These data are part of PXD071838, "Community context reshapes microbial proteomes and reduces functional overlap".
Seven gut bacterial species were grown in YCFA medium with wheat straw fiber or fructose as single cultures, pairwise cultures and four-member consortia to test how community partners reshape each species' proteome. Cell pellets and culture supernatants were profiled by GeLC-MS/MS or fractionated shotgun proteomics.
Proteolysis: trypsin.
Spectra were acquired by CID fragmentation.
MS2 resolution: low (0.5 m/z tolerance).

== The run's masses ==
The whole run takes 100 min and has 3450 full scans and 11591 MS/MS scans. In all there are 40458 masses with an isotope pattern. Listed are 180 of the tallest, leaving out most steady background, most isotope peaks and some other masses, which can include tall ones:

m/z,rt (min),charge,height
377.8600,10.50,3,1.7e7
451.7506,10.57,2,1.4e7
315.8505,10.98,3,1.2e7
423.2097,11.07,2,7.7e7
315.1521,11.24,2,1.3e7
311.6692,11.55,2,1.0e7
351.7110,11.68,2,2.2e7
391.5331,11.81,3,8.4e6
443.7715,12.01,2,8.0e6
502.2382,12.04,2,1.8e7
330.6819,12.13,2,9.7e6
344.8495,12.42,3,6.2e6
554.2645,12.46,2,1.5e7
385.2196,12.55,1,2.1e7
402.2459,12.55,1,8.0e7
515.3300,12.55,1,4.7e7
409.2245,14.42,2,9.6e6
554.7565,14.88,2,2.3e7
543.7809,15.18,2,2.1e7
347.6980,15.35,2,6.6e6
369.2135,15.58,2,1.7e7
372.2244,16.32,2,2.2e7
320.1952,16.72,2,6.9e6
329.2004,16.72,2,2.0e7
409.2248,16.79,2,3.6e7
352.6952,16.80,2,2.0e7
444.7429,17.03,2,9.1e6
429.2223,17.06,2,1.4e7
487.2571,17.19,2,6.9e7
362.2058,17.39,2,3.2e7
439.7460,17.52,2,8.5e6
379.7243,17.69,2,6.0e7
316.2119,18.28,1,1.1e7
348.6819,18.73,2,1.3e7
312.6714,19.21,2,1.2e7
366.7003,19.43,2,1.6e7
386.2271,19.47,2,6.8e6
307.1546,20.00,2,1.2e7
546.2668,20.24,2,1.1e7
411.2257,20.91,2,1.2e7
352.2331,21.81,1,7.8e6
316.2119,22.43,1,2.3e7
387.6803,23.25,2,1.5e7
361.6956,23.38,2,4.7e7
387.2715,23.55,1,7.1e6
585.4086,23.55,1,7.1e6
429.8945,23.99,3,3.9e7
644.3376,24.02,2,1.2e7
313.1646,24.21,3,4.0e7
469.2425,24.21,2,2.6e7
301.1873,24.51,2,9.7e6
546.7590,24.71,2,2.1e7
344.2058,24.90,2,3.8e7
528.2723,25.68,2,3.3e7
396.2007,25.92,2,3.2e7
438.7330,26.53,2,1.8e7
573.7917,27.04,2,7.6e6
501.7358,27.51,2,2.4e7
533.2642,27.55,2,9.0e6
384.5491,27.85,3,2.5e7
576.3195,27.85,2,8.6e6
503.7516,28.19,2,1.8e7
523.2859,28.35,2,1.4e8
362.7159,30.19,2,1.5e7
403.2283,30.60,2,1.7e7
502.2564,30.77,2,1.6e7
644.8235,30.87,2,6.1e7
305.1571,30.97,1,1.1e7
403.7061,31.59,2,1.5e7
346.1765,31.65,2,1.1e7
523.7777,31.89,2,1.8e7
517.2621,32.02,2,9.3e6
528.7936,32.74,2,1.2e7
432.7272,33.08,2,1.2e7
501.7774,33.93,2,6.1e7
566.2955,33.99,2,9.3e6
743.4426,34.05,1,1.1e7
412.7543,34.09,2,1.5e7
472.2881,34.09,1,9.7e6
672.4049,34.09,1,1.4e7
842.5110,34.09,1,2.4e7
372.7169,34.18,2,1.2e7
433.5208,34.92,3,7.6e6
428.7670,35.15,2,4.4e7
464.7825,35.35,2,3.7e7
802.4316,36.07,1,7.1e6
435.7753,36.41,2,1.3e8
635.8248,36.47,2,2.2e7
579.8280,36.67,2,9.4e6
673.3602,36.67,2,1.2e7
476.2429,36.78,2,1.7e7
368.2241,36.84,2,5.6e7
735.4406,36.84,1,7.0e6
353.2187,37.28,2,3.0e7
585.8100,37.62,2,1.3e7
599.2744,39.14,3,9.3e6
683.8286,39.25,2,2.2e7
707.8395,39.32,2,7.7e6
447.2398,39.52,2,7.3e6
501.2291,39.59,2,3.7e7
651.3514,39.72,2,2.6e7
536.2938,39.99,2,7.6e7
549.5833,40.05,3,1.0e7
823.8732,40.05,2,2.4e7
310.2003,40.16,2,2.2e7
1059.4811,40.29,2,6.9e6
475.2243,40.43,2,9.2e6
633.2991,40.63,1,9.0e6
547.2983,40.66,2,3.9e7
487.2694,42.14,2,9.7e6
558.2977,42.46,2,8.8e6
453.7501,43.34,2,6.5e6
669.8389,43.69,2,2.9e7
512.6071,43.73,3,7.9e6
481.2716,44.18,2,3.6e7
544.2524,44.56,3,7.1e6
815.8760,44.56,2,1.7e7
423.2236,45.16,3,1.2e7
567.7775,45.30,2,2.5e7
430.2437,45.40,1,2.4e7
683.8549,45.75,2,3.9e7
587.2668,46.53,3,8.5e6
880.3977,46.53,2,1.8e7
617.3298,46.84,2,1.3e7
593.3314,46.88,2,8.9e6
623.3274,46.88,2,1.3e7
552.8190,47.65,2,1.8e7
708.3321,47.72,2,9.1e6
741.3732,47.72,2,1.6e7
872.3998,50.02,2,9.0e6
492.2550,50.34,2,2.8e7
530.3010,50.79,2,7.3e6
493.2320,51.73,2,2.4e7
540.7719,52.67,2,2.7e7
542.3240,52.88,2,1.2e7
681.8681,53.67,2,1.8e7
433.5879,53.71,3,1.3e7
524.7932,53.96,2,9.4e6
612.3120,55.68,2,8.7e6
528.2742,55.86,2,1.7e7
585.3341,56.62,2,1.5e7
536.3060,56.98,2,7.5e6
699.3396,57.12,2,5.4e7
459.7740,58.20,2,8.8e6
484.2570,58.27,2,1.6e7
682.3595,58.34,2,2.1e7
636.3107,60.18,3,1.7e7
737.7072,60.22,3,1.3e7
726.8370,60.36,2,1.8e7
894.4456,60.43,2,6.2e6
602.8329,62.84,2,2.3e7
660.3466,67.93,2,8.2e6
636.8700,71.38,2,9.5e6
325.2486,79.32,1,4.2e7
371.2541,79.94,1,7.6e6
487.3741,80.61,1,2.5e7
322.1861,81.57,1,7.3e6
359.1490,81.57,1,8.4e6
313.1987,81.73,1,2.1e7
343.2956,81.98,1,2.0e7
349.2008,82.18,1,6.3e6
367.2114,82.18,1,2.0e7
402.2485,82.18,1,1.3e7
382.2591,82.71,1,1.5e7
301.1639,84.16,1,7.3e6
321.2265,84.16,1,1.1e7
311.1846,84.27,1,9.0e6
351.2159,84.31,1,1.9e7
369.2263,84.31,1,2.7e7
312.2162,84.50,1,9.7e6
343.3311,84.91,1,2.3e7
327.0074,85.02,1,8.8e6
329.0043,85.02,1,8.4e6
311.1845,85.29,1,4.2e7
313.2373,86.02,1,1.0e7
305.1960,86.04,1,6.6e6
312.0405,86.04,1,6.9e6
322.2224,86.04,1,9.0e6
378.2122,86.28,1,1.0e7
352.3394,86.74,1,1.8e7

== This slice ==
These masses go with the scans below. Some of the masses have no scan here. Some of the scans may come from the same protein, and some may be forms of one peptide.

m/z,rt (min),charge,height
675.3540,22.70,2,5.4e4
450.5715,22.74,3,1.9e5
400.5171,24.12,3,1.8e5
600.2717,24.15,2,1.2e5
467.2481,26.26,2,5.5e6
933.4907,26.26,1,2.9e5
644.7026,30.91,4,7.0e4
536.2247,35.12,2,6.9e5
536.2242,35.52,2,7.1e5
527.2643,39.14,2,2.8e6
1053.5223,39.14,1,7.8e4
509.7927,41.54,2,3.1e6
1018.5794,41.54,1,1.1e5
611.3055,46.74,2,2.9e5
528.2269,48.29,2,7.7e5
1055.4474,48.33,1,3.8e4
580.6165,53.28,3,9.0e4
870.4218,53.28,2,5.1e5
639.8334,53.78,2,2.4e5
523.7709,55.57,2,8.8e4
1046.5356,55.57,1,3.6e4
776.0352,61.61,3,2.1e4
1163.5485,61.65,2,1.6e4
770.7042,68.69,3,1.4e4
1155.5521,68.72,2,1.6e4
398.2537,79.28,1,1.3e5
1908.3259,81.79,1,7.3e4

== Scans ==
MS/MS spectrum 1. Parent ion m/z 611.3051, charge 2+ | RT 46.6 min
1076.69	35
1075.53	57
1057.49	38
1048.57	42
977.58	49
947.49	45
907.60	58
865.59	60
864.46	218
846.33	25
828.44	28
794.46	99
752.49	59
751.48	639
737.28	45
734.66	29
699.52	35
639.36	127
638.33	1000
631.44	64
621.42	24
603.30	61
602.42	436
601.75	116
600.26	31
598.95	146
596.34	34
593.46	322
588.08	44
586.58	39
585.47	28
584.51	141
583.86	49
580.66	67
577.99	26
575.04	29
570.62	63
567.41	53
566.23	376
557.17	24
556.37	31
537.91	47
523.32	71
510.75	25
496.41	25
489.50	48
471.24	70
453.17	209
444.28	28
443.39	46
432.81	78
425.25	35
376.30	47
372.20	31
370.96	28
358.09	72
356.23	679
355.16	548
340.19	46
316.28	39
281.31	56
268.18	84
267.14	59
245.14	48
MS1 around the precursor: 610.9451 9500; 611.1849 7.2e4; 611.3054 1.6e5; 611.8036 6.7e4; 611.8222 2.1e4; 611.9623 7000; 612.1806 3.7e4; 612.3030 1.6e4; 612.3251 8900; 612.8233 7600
Assigned peaks: 376.30 y3 +TQK; 523.32 y4 +M(+15.99); 638.33 y5 +D; 751.48 y6 +I; 864.46 y7 +L; 432.81 y7²⁺; 977.58 y8 +L; 245.14 b2 +ED; 471.24 b4 +LL; 584.51 b5 +I; 699.52 b6 +D; 947.49 b8 +M(+15.99)T; 1075.53 b9 +Q; 340.19 b3-H2O; 453.17 b4-H2O; 828.44 b7-H2O; 1057.49 b9-H2O; 443.39 a4; 556.37 a5; 602.42 parent-H2O²⁺; 585.47 b5 isotope; 639.36 y5 isotope; 752.49 y6 isotope; 865.59 y7 isotope; 1076.69 b9 isotope
Candidate: EDLLIDM(+15.99)TQK
Match confidence: near certain
From: Isoleucine--tRNA ligase (ileS, A0A1M6B3W7, Butyrivibrio fibrisolvens)

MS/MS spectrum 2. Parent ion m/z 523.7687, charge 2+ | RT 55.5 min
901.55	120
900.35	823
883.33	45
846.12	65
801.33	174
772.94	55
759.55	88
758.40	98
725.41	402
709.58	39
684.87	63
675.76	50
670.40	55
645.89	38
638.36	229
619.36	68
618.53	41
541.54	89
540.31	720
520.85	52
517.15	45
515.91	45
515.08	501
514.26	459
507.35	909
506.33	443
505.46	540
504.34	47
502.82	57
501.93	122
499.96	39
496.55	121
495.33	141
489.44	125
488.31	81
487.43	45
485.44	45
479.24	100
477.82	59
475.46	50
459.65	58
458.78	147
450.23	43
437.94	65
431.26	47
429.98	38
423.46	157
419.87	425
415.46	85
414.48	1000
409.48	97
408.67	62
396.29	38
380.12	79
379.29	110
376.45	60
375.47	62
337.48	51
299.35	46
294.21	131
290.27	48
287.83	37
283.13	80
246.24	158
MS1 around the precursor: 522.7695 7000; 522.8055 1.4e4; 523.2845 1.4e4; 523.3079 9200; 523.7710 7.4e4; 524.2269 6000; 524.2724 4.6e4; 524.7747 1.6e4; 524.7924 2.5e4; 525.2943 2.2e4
Assigned peaks: 246.24 y2 +VK; 409.48 y3 +Y; 540.31 y4 +M; 725.41 y6 +GQ; 419.87 y7²⁺ +L; 379.29 b4; 507.35 b5 +Q; 638.36 b6 +M; 801.33 b7 +Y; 900.35 b8 +V; 294.21 a3; 515.08 parent-H2O²⁺
Candidate: (-17.03)-QPLGQMYVK
Match confidence: very likely
From: Isoleucine--tRNA ligase (ileS, A0A1M6B3W7, Butyrivibrio fibrisolvens)

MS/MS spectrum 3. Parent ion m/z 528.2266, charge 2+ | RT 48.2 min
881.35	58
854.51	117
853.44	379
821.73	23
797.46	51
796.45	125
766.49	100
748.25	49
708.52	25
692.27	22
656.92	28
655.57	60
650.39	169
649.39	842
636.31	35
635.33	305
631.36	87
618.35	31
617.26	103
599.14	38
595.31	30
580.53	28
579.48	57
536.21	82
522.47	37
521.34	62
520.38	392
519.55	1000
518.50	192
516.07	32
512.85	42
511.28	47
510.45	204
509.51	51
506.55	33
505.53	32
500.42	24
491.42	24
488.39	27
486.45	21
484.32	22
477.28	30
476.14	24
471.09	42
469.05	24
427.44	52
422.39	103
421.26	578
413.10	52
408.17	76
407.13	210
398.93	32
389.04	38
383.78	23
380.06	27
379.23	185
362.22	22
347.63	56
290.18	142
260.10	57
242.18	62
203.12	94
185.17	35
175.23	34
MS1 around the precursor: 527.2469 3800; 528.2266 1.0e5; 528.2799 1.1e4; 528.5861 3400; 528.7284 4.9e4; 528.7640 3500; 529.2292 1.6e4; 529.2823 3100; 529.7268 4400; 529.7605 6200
Assigned peaks: 290.18 y2 +DR; 421.26 y3 +M; 649.39 y5 +EV; 796.45 y6 +F; 853.44 y7 +G; 203.12 b2 +DS; 260.10 b3 +G; 407.13 b4 +F; 536.21 b5 +E; 635.33 b6 +V; 766.49 b7 +M; 881.35 b8 +D; 631.36 y5-H2O; 185.17 b2-H2O; 242.18 b3-H2O; 617.26 b6-H2O; 379.23 a4; 519.55 parent-H2O²⁺; 408.17 b4 isotope; 422.39 y3 isotope; 618.35 b6-H2O isotope; 636.31 b6 isotope; 650.39 y5 isotope; 797.46 y6 isotope; 854.51 y7 isotope
Candidate: DSGFEVMDR
Match confidence: near certain
From: Isoleucine--tRNA ligase (ileS, A0A1M6B3W7, Butyrivibrio fibrisolvens)

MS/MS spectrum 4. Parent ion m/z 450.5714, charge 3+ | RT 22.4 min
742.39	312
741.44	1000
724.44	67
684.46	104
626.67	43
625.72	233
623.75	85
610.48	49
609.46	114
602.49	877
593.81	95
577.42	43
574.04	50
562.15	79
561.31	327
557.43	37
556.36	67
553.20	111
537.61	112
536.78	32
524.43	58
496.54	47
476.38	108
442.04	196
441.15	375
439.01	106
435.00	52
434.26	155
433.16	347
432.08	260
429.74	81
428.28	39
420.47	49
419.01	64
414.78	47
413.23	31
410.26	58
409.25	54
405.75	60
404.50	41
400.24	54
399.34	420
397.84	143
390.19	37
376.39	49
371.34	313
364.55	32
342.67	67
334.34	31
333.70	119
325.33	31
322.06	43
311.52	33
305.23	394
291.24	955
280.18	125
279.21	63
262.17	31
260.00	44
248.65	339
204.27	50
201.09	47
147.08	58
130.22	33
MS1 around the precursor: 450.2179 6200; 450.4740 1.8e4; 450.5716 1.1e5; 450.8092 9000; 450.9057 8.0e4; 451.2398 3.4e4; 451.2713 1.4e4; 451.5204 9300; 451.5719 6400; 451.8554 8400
Assigned peaks: 147.08 y1 +K; 409.25 y3 +YV; 556.36 y4 +M(+15.99); 684.46 y5 +Q; 741.44 y6 +G; 476.38 y8²⁺ +PL; 399.34 b3 +NRQ; 248.65 b4²⁺ +P; 609.46 b5 +L; 305.23 b5²⁺; 333.70 b6²⁺ +G; 397.84 b7²⁺ +Q; 553.20 b9²⁺ +M(+15.99)Y; 602.49 b10²⁺ +V; 371.34 a3 or y6²⁺; 400.24 b3 isotope; 610.48 b5 isotope; 742.39 y6 isotope
Candidate: NRQPLGQM(+15.99)YVK
Match confidence: near certain
From: Isoleucine--tRNA ligase (ileS, A0A1M6B3W7, Butyrivibrio fibrisolvens)

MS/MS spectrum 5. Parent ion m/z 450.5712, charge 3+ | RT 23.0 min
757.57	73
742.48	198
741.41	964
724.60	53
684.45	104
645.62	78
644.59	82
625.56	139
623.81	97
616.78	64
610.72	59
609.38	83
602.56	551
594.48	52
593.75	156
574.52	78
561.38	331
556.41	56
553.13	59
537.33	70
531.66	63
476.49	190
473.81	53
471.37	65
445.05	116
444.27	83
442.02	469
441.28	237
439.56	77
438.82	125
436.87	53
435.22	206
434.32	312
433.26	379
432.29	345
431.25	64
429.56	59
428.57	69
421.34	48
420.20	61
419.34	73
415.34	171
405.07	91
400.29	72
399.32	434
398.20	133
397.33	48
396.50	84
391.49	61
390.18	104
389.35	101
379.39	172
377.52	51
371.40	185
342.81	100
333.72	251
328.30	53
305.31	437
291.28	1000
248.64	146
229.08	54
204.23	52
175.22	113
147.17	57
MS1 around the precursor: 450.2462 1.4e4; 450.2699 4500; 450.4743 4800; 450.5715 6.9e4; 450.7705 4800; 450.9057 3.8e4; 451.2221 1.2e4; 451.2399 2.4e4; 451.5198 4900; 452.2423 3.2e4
The same precursor as scan 4. The peaks in common include that scan's b6²⁺, b7²⁺, b10²⁺, y1, y4, y5, y6 and y8²⁺.
Assigned peaks: 147.17 y1 +K; 556.41 y4 +M(+15.99)YV; 684.45 y5 +Q; 342.81 y5²⁺; 741.41 y6 +G; 371.40 y6²⁺; 476.49 y8²⁺ +PL; 399.32 b3 +NRQ; 248.64 b4²⁺ +P; 609.38 b5 +L; 305.31 b5²⁺; 333.72 b6²⁺ +G; 398.20 b7²⁺ +Q; 471.37 b8²⁺ +M(+15.99); 602.56 b10²⁺ +YV; 400.29 b3 isotope; 742.48 y6 isotope
Candidate: NRQPLGQM(+15.99)YVK
Match confidence: near certain
From: Isoleucine--tRNA ligase (ileS, A0A1M6B3W7, Butyrivibrio fibrisolvens)

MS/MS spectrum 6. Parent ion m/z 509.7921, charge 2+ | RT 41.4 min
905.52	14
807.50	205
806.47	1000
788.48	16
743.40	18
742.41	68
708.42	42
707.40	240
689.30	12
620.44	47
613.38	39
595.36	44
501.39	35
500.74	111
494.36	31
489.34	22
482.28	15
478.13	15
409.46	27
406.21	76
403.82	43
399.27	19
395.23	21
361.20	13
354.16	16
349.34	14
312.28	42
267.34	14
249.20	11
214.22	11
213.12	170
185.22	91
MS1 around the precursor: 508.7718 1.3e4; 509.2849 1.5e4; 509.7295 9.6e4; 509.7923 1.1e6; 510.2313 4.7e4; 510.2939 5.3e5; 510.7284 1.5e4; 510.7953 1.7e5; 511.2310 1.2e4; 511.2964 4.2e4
Assigned peaks: 406.21 y4; 620.44 y6 +LT; 707.40 y7 +S; 806.47 y8 +V; 403.82 y8²⁺; 213.12 b2 +IV; 312.28 b3 +V; 399.27 b4 +S; 613.38 b6 +LT; 489.34 y5-H2O; 788.48 y8-H2O; 494.36 b5-H2O; 595.36 b6-H2O; 185.22 a2; 500.74 parent-H2O²⁺; 708.42 y7 isotope; 807.50 y8 isotope
Candidate: IVVSLTGSDK
Match confidence: near certain
From: Isoleucine--tRNA ligase (ileS, A0A1M6B3W7, Butyrivibrio fibrisolvens)

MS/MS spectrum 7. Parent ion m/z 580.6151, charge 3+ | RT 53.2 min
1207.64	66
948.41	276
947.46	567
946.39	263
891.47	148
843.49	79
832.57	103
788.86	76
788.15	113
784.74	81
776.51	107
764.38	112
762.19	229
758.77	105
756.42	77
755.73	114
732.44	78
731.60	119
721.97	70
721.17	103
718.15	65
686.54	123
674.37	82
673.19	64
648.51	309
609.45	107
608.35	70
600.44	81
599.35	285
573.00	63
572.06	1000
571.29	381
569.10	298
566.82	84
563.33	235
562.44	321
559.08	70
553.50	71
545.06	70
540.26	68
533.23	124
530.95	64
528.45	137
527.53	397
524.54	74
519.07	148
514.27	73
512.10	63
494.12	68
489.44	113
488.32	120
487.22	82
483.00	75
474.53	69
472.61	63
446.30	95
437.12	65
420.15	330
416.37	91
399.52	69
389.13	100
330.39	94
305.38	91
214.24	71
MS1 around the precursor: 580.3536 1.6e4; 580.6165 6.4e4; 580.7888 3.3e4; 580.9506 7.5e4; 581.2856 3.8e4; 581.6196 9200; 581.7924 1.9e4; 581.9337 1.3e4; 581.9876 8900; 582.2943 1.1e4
Assigned peaks: 305.38 y3 +SAK; 420.15 y4 +D; 533.23 y5 +L; 648.51 y6 +D; 776.51 y7 +Q; 891.47 y8 +D; 446.30 y8²⁺; 527.53 y9²⁺ +Y; 571.29 y10²⁺ +S; 764.38 y14²⁺; 599.35 b6; 686.54 b7 +S; 483.00 b9²⁺ +YD; 1207.64 b11 +QD; 762.19 b14²⁺ +LDS; 562.44 y10-H2O²⁺; 416.37 b8-H2O²⁺; 946.39 b9-H2O; 600.44 b6 isotope
Candidate: VLADSISYDQDLDSAK
Match confidence: near certain
From: Isoleucine--tRNA ligase (ileS, A0A1M6B3W7, Butyrivibrio fibrisolvens)

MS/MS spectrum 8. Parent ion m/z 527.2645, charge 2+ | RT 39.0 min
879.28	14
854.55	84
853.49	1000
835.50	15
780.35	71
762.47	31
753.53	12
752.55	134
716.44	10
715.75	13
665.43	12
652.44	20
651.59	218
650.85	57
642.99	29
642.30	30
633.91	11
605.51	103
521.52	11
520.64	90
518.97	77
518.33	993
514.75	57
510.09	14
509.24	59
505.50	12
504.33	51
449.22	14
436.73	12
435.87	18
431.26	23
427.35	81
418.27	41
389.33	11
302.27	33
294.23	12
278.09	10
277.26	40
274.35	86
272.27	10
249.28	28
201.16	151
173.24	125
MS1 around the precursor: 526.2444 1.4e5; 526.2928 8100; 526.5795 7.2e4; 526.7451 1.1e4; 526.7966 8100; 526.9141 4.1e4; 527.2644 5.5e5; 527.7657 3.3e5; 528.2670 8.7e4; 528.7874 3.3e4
Assigned peaks: 504.33 y4; 605.51 y5 +T; 752.55 y6 +F; 853.49 y7 +T; 427.35 y7²⁺; 201.16 b2 +TV; 302.27 b3 +T; 780.35 b7; 418.27 y7-H2O²⁺; 431.26 b4-H2O; 762.47 b7-H2O; 173.24 a2; 274.35 y2 or a3; 518.33 parent-H2O²⁺; 505.50 y4 isotope; 753.53 y6 isotope; 854.55 y7 isotope
Candidate: TVTFTDDVR
Match confidence: near certain
From: Isoleucine--tRNA ligase (ileS, A0A1M6B3W7, Butyrivibrio fibrisolvens)

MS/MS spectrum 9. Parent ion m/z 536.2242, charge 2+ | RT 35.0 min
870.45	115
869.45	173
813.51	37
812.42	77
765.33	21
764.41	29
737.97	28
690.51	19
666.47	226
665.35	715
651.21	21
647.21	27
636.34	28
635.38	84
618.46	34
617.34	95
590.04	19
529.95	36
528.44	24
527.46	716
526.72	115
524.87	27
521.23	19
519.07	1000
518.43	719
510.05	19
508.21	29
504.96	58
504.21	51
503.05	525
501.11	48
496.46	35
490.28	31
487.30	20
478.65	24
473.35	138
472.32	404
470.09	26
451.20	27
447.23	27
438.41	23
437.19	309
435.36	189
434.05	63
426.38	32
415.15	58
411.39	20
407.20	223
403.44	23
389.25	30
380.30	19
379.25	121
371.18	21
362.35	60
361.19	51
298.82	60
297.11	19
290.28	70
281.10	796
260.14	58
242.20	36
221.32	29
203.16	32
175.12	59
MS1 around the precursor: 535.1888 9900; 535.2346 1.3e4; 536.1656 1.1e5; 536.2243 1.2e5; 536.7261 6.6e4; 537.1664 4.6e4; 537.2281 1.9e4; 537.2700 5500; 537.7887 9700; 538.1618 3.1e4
Relative to scan 3, this peptide measures about 16.00 Da heavier. The peaks in common include that scan's b2, b3, b4, b6 and y2. Moved by the same mass: scan 3's y3 to 437.19, y5 to 665.35, y6 to 812.42, y7 to 869.45.
Assigned peaks: 290.28 y2 +DR; 437.19 y3 +M(+15.99); 665.35 y5 +EV; 812.42 y6 +F; 869.45 y7 +G; 435.36 y7²⁺; 203.16 b2 +DS; 260.14 b3 +G; 407.20 b4 +F; 635.38 b6 +EV; 242.20 b3-H2O; 389.25 b4-H2O; 617.34 b6-H2O; 764.41 b7-H2O; 379.25 a4; 527.46 parent-H2O²⁺; 618.46 b6-H2O isotope; 636.34 b6 isotope; 666.47 y5 isotope; 813.51 y6 isotope; 870.45 y7 isotope
Candidate: DSGFEVM(+15.99)DR
Match confidence: near certain
From: Isoleucine--tRNA ligase (ileS, A0A1M6B3W7, Butyrivibrio fibrisolvens)

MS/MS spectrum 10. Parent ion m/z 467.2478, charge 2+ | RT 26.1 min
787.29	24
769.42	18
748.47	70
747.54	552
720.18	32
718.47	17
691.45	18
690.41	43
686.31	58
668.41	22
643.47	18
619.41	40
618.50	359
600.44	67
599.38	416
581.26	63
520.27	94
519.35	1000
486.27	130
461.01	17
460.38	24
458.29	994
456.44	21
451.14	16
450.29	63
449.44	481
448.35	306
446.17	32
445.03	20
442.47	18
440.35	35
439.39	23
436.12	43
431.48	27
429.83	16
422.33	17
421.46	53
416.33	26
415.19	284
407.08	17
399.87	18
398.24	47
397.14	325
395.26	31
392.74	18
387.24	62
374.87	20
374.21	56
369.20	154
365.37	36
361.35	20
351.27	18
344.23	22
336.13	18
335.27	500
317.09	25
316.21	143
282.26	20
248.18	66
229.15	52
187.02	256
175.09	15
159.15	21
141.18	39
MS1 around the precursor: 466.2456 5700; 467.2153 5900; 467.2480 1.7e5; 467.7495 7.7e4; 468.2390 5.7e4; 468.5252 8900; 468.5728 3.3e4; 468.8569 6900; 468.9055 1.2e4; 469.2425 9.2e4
Assigned peaks: 248.18 y2 +TK; 335.27 y3 +S; 448.35 y4 +L; 519.35 y5 +A; 618.50 y6 +V; 747.54 y7 +E; 187.02 b2 +AD; 316.21 b3 +E; 415.19 b4 +V; 486.27 b5 +A; 599.38 b6 +L; 686.31 b7 +S; 397.14 b4-H2O; 581.26 b6-H2O; 668.41 b7-H2O; 159.15 a2; 387.24 a4; 458.29 parent-H2O²⁺; 398.24 b4-H2O isotope; 416.33 b4 isotope; 520.27 y5 isotope; 619.41 y6 isotope; 748.47 y7 isotope
Candidate: ADEVALSTK
Match confidence: near certain
From: Isoleucine--tRNA ligase (ileS, A0A1M6B3W7, Butyrivibrio fibrisolvens)

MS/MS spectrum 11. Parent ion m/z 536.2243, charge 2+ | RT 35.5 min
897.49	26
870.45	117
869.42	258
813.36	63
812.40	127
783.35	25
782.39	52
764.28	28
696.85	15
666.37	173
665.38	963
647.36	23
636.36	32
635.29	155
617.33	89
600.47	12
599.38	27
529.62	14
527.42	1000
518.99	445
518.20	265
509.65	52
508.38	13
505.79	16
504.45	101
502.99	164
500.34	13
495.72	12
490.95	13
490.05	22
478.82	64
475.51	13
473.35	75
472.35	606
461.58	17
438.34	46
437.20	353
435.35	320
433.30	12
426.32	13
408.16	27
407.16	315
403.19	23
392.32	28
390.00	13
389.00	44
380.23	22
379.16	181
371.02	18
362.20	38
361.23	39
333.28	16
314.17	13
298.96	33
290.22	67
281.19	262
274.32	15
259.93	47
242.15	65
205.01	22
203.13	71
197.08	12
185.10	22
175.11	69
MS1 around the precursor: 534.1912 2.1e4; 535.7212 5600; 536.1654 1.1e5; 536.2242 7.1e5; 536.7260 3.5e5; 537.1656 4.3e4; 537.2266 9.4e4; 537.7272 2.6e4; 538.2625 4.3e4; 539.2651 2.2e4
Same precursor as scan 9. The peaks in common include scan 9's b4, b6, y2, y3, y5, y6, y7 and y7²⁺.
Assigned peaks: 290.22 y2 +DR; 437.20 y3 +M(+15.99); 665.38 y5 +EV; 812.40 y6 +F; 869.42 y7 +G; 435.35 y7²⁺; 478.82 y8²⁺ +S; 203.13 b2 +DS; 407.16 b4 +GF; 635.29 b6 +EV; 782.39 b7 +M(+15.99); 897.49 b8 +D; 647.36 y5-H2O; 185.10 b2-H2O; 242.15 b3-H2O; 518.20 b5-H2O; 617.33 b6-H2O; 764.28 b7-H2O; 379.16 a4; 527.42 parent-H2O²⁺; 408.16 b4 isotope; 438.34 y3 isotope; 636.36 b6 isotope; 666.37 y5 isotope; 783.35 b7 isotope; 813.36 y6 isotope; 870.45 y7 isotope
Candidate: DSGFEVM(+15.99)DR
Match confidence: near certain
From: Isoleucine--tRNA ligase (ileS, A0A1M6B3W7, Butyrivibrio fibrisolvens)

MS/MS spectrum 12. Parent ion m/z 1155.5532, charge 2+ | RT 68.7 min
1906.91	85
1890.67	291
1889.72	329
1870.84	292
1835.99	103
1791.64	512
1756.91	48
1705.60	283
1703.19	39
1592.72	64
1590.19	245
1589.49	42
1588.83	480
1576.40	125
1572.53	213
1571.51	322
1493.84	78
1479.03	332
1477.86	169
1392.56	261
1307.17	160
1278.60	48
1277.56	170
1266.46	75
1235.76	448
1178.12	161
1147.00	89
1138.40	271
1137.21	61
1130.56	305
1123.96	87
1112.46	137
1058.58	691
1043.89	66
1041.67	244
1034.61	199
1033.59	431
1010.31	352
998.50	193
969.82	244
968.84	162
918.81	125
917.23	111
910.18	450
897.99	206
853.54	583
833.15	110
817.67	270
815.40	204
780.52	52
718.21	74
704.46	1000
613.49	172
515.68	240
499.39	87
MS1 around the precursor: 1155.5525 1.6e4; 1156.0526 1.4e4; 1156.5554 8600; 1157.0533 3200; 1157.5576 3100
Assigned peaks: 704.46 y7; 817.67 y8 +L; 918.81 y9 +T; 1033.59 y10 +D; 1235.76 y12 +AM; 1477.86 y15 +GNA; 1592.72 y16 +D; 1705.60 y17 +L; 853.54 y17²⁺; 1010.31 y20²⁺ +LAE; 718.21 b6; 1277.56 b12; 1392.56 b13 +D; 1493.84 b14 +T; 1791.64 b17 +LNA; 1906.91 b18 +D; 815.40 b7-H2O; 1058.58 b10-NH3; 1588.83 b15-H2O; 1034.61 y10 isotope; 1278.60 b12 isotope
Candidate: QYLAELDGNAAMDTLNADGSIK
Match confidence: near certain
From: Isoleucine--tRNA ligase (ileS, A0A1M6B3W7, Butyrivibrio fibrisolvens)

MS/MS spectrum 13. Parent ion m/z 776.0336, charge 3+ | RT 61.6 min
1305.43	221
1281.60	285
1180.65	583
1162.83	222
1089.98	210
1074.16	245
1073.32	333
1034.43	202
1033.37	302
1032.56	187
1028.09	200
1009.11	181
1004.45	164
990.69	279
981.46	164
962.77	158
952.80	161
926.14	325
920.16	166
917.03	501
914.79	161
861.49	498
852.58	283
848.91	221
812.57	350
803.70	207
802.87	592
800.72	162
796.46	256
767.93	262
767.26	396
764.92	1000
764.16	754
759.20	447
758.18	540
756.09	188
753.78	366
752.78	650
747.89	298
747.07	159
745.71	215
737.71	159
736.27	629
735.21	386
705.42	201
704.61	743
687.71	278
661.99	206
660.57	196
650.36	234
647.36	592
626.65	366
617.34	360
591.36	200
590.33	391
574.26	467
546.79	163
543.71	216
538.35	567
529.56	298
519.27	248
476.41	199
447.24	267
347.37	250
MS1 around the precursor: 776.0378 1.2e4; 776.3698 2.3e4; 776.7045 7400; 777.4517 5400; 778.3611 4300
Assigned peaks: 347.37 y3 +SIK; 519.27 y5 +DG; 590.33 y6 +A; 1033.37 y10; 1180.65 y11 +M(+15.99); 626.65 y12²⁺ +A; 661.99 y13²⁺ +A; 861.49 y17²⁺; 926.14 y18²⁺ +E; 476.41 b4; 1004.45 b9; 574.26 b11²⁺ +AA; 647.36 b12²⁺ +M(+15.99); 990.69 b19²⁺; 852.58 y17-H2O²⁺; 802.87 b15-H2O²⁺; 981.46 b19-H2O²⁺; 704.61 y7 or b13²⁺; 591.36 y6 isotope; 1034.43 y10 isotope
Candidate: QYLAELDGNAAM(+15.99)DTLNADGSIK
Match confidence: near certain
From: Isoleucine--tRNA ligase (ileS, A0A1M6B3W7, Butyrivibrio fibrisolvens)

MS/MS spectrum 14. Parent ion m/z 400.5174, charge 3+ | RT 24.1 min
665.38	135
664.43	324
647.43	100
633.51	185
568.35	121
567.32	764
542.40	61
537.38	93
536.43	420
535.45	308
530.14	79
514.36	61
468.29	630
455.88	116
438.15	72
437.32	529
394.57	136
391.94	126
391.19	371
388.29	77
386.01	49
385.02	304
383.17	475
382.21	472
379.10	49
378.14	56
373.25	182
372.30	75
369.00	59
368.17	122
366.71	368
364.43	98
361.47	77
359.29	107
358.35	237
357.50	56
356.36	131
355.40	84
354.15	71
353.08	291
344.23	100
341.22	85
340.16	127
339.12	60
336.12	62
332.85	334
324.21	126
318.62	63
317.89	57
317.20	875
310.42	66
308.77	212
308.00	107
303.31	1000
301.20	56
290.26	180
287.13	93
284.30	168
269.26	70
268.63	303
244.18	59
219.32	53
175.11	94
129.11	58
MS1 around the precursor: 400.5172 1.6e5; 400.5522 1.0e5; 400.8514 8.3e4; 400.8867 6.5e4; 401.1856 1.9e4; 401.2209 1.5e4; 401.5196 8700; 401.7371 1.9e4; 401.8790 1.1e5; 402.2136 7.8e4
Relative to scan 11, the neutral mass is about 128.10 Da heavier. The peaks in common include that scan's y2 and y3. Moved by the same mass: that scan's b4 to 535.45 (b5 here).
Assigned peaks: 175.11 y1 +R; 290.26 y2 +D; 437.32 y3 +M(+15.99); 219.32 y3²⁺; 244.18 b2 +KD; 388.29 b4 +SG; 535.45 b5 +F; 664.43 b6 +E; 332.85 b6²⁺; 382.21 b7²⁺ +V; 455.88 b8²⁺ +M(+15.99); 373.25 b7-H2O²⁺; 303.31 a3; 536.43 y4 or y9²⁺; 647.43 y5-H2O or b6-NH3; 438.15 y3 isotope
Candidate: KDSGFEVM(+15.99)DR
Match confidence: near certain
From: Isoleucine--tRNA ligase (ileS, A0A1M6B3W7, Butyrivibrio fibrisolvens)

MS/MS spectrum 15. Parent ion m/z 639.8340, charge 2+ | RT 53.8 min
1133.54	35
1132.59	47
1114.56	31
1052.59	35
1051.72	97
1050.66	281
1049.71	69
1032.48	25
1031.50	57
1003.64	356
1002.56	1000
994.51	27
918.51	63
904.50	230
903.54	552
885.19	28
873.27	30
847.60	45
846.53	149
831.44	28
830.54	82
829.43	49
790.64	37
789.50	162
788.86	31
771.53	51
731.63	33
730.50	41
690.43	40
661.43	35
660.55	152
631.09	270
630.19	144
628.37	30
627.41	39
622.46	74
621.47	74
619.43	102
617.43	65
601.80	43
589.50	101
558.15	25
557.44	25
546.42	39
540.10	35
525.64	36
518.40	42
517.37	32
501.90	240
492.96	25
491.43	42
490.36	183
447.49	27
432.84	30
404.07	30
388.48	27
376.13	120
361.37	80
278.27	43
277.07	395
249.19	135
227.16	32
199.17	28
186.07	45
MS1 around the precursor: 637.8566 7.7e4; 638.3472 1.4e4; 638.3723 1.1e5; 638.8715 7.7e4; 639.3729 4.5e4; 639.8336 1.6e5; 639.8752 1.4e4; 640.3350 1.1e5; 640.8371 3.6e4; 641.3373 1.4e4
Assigned peaks: 361.37 y3 +LTK; 589.50 y5 +VE; 660.55 y6 +A; 846.53 y8 +GE; 903.54 y9 +G; 1002.56 y10 +V; 501.90 y10²⁺; 277.07 b2 +FE; 376.13 b3 +V; 619.43 b6 +GGE; 690.43 b7 +A; 918.51 b9 +VE; 1031.50 b10 +L; 1132.59 b11 +T; 829.43 y8-NH3; 249.19 a2; 490.36 y4 or b5; 789.50 y7 or b8; 631.09 parent-H2O²⁺; 661.43 y6 isotope; 847.60 y8 isotope; 904.50 y9 isotope; 1003.64 y10 isotope; 1032.48 b10 isotope; 1133.54 b11 isotope
Candidate: FEVGGEAVELTK
Match confidence: near certain
From: Isoleucine--tRNA ligase (ileS, A0A1M6B3W7, Butyrivibrio fibrisolvens)

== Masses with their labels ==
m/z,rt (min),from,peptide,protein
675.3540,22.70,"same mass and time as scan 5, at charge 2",NRQPLGQM(+15.99)YVK,ileS
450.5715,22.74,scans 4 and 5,NRQPLGQM(+15.99)YVK,ileS
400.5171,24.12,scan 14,KDSGFEVM(+15.99)DR,ileS
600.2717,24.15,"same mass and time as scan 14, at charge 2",KDSGFEVM(+15.99)DR,ileS
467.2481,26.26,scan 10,ADEVALSTK,ileS
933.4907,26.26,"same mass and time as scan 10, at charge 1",ADEVALSTK,ileS
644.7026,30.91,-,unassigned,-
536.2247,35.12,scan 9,DSGFEVM(+15.99)DR,ileS
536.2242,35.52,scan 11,DSGFEVM(+15.99)DR,ileS
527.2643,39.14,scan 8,TVTFTDDVR,ileS
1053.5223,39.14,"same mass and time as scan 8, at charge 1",TVTFTDDVR,ileS
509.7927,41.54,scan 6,IVVSLTGSDK,ileS
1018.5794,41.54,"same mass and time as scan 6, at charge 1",IVVSLTGSDK,ileS
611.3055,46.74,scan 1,EDLLIDM(+15.99)TQK,ileS
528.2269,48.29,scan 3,DSGFEVMDR,ileS
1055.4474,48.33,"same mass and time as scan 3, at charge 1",DSGFEVMDR,ileS
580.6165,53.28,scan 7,VLADSISYDQDLDSAK,ileS
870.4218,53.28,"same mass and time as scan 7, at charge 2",VLADSISYDQDLDSAK,ileS
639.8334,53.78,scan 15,FEVGGEAVELTK,ileS
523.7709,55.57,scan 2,(-17.03)-QPLGQMYVK,ileS
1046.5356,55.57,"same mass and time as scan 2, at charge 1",(-17.03)-QPLGQMYVK,ileS
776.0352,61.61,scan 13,QYLAELDGNAAM(+15.99)DTLNADGSIK,ileS
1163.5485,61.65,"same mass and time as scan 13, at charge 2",QYLAELDGNAAM(+15.99)DTLNADGSIK,ileS
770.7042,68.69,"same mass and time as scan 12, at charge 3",QYLAELDGNAAMDTLNADGSIK,ileS
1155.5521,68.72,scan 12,QYLAELDGNAAMDTLNADGSIK,ileS
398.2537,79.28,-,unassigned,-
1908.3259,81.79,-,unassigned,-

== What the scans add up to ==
- Scans 1, 2, 3, 4, 5, 6, 7, 8, 9, 10, 11, 12, 13, 14 and 15: 11 peptides of Isoleucine--tRNA ligase (ileS, A0A1M6B3W7, Butyrivibrio fibrisolvens). These scans cover residues 853-863, 888-896, 923-966, 1007-1026 and 1033-1057 of its 1073 residues.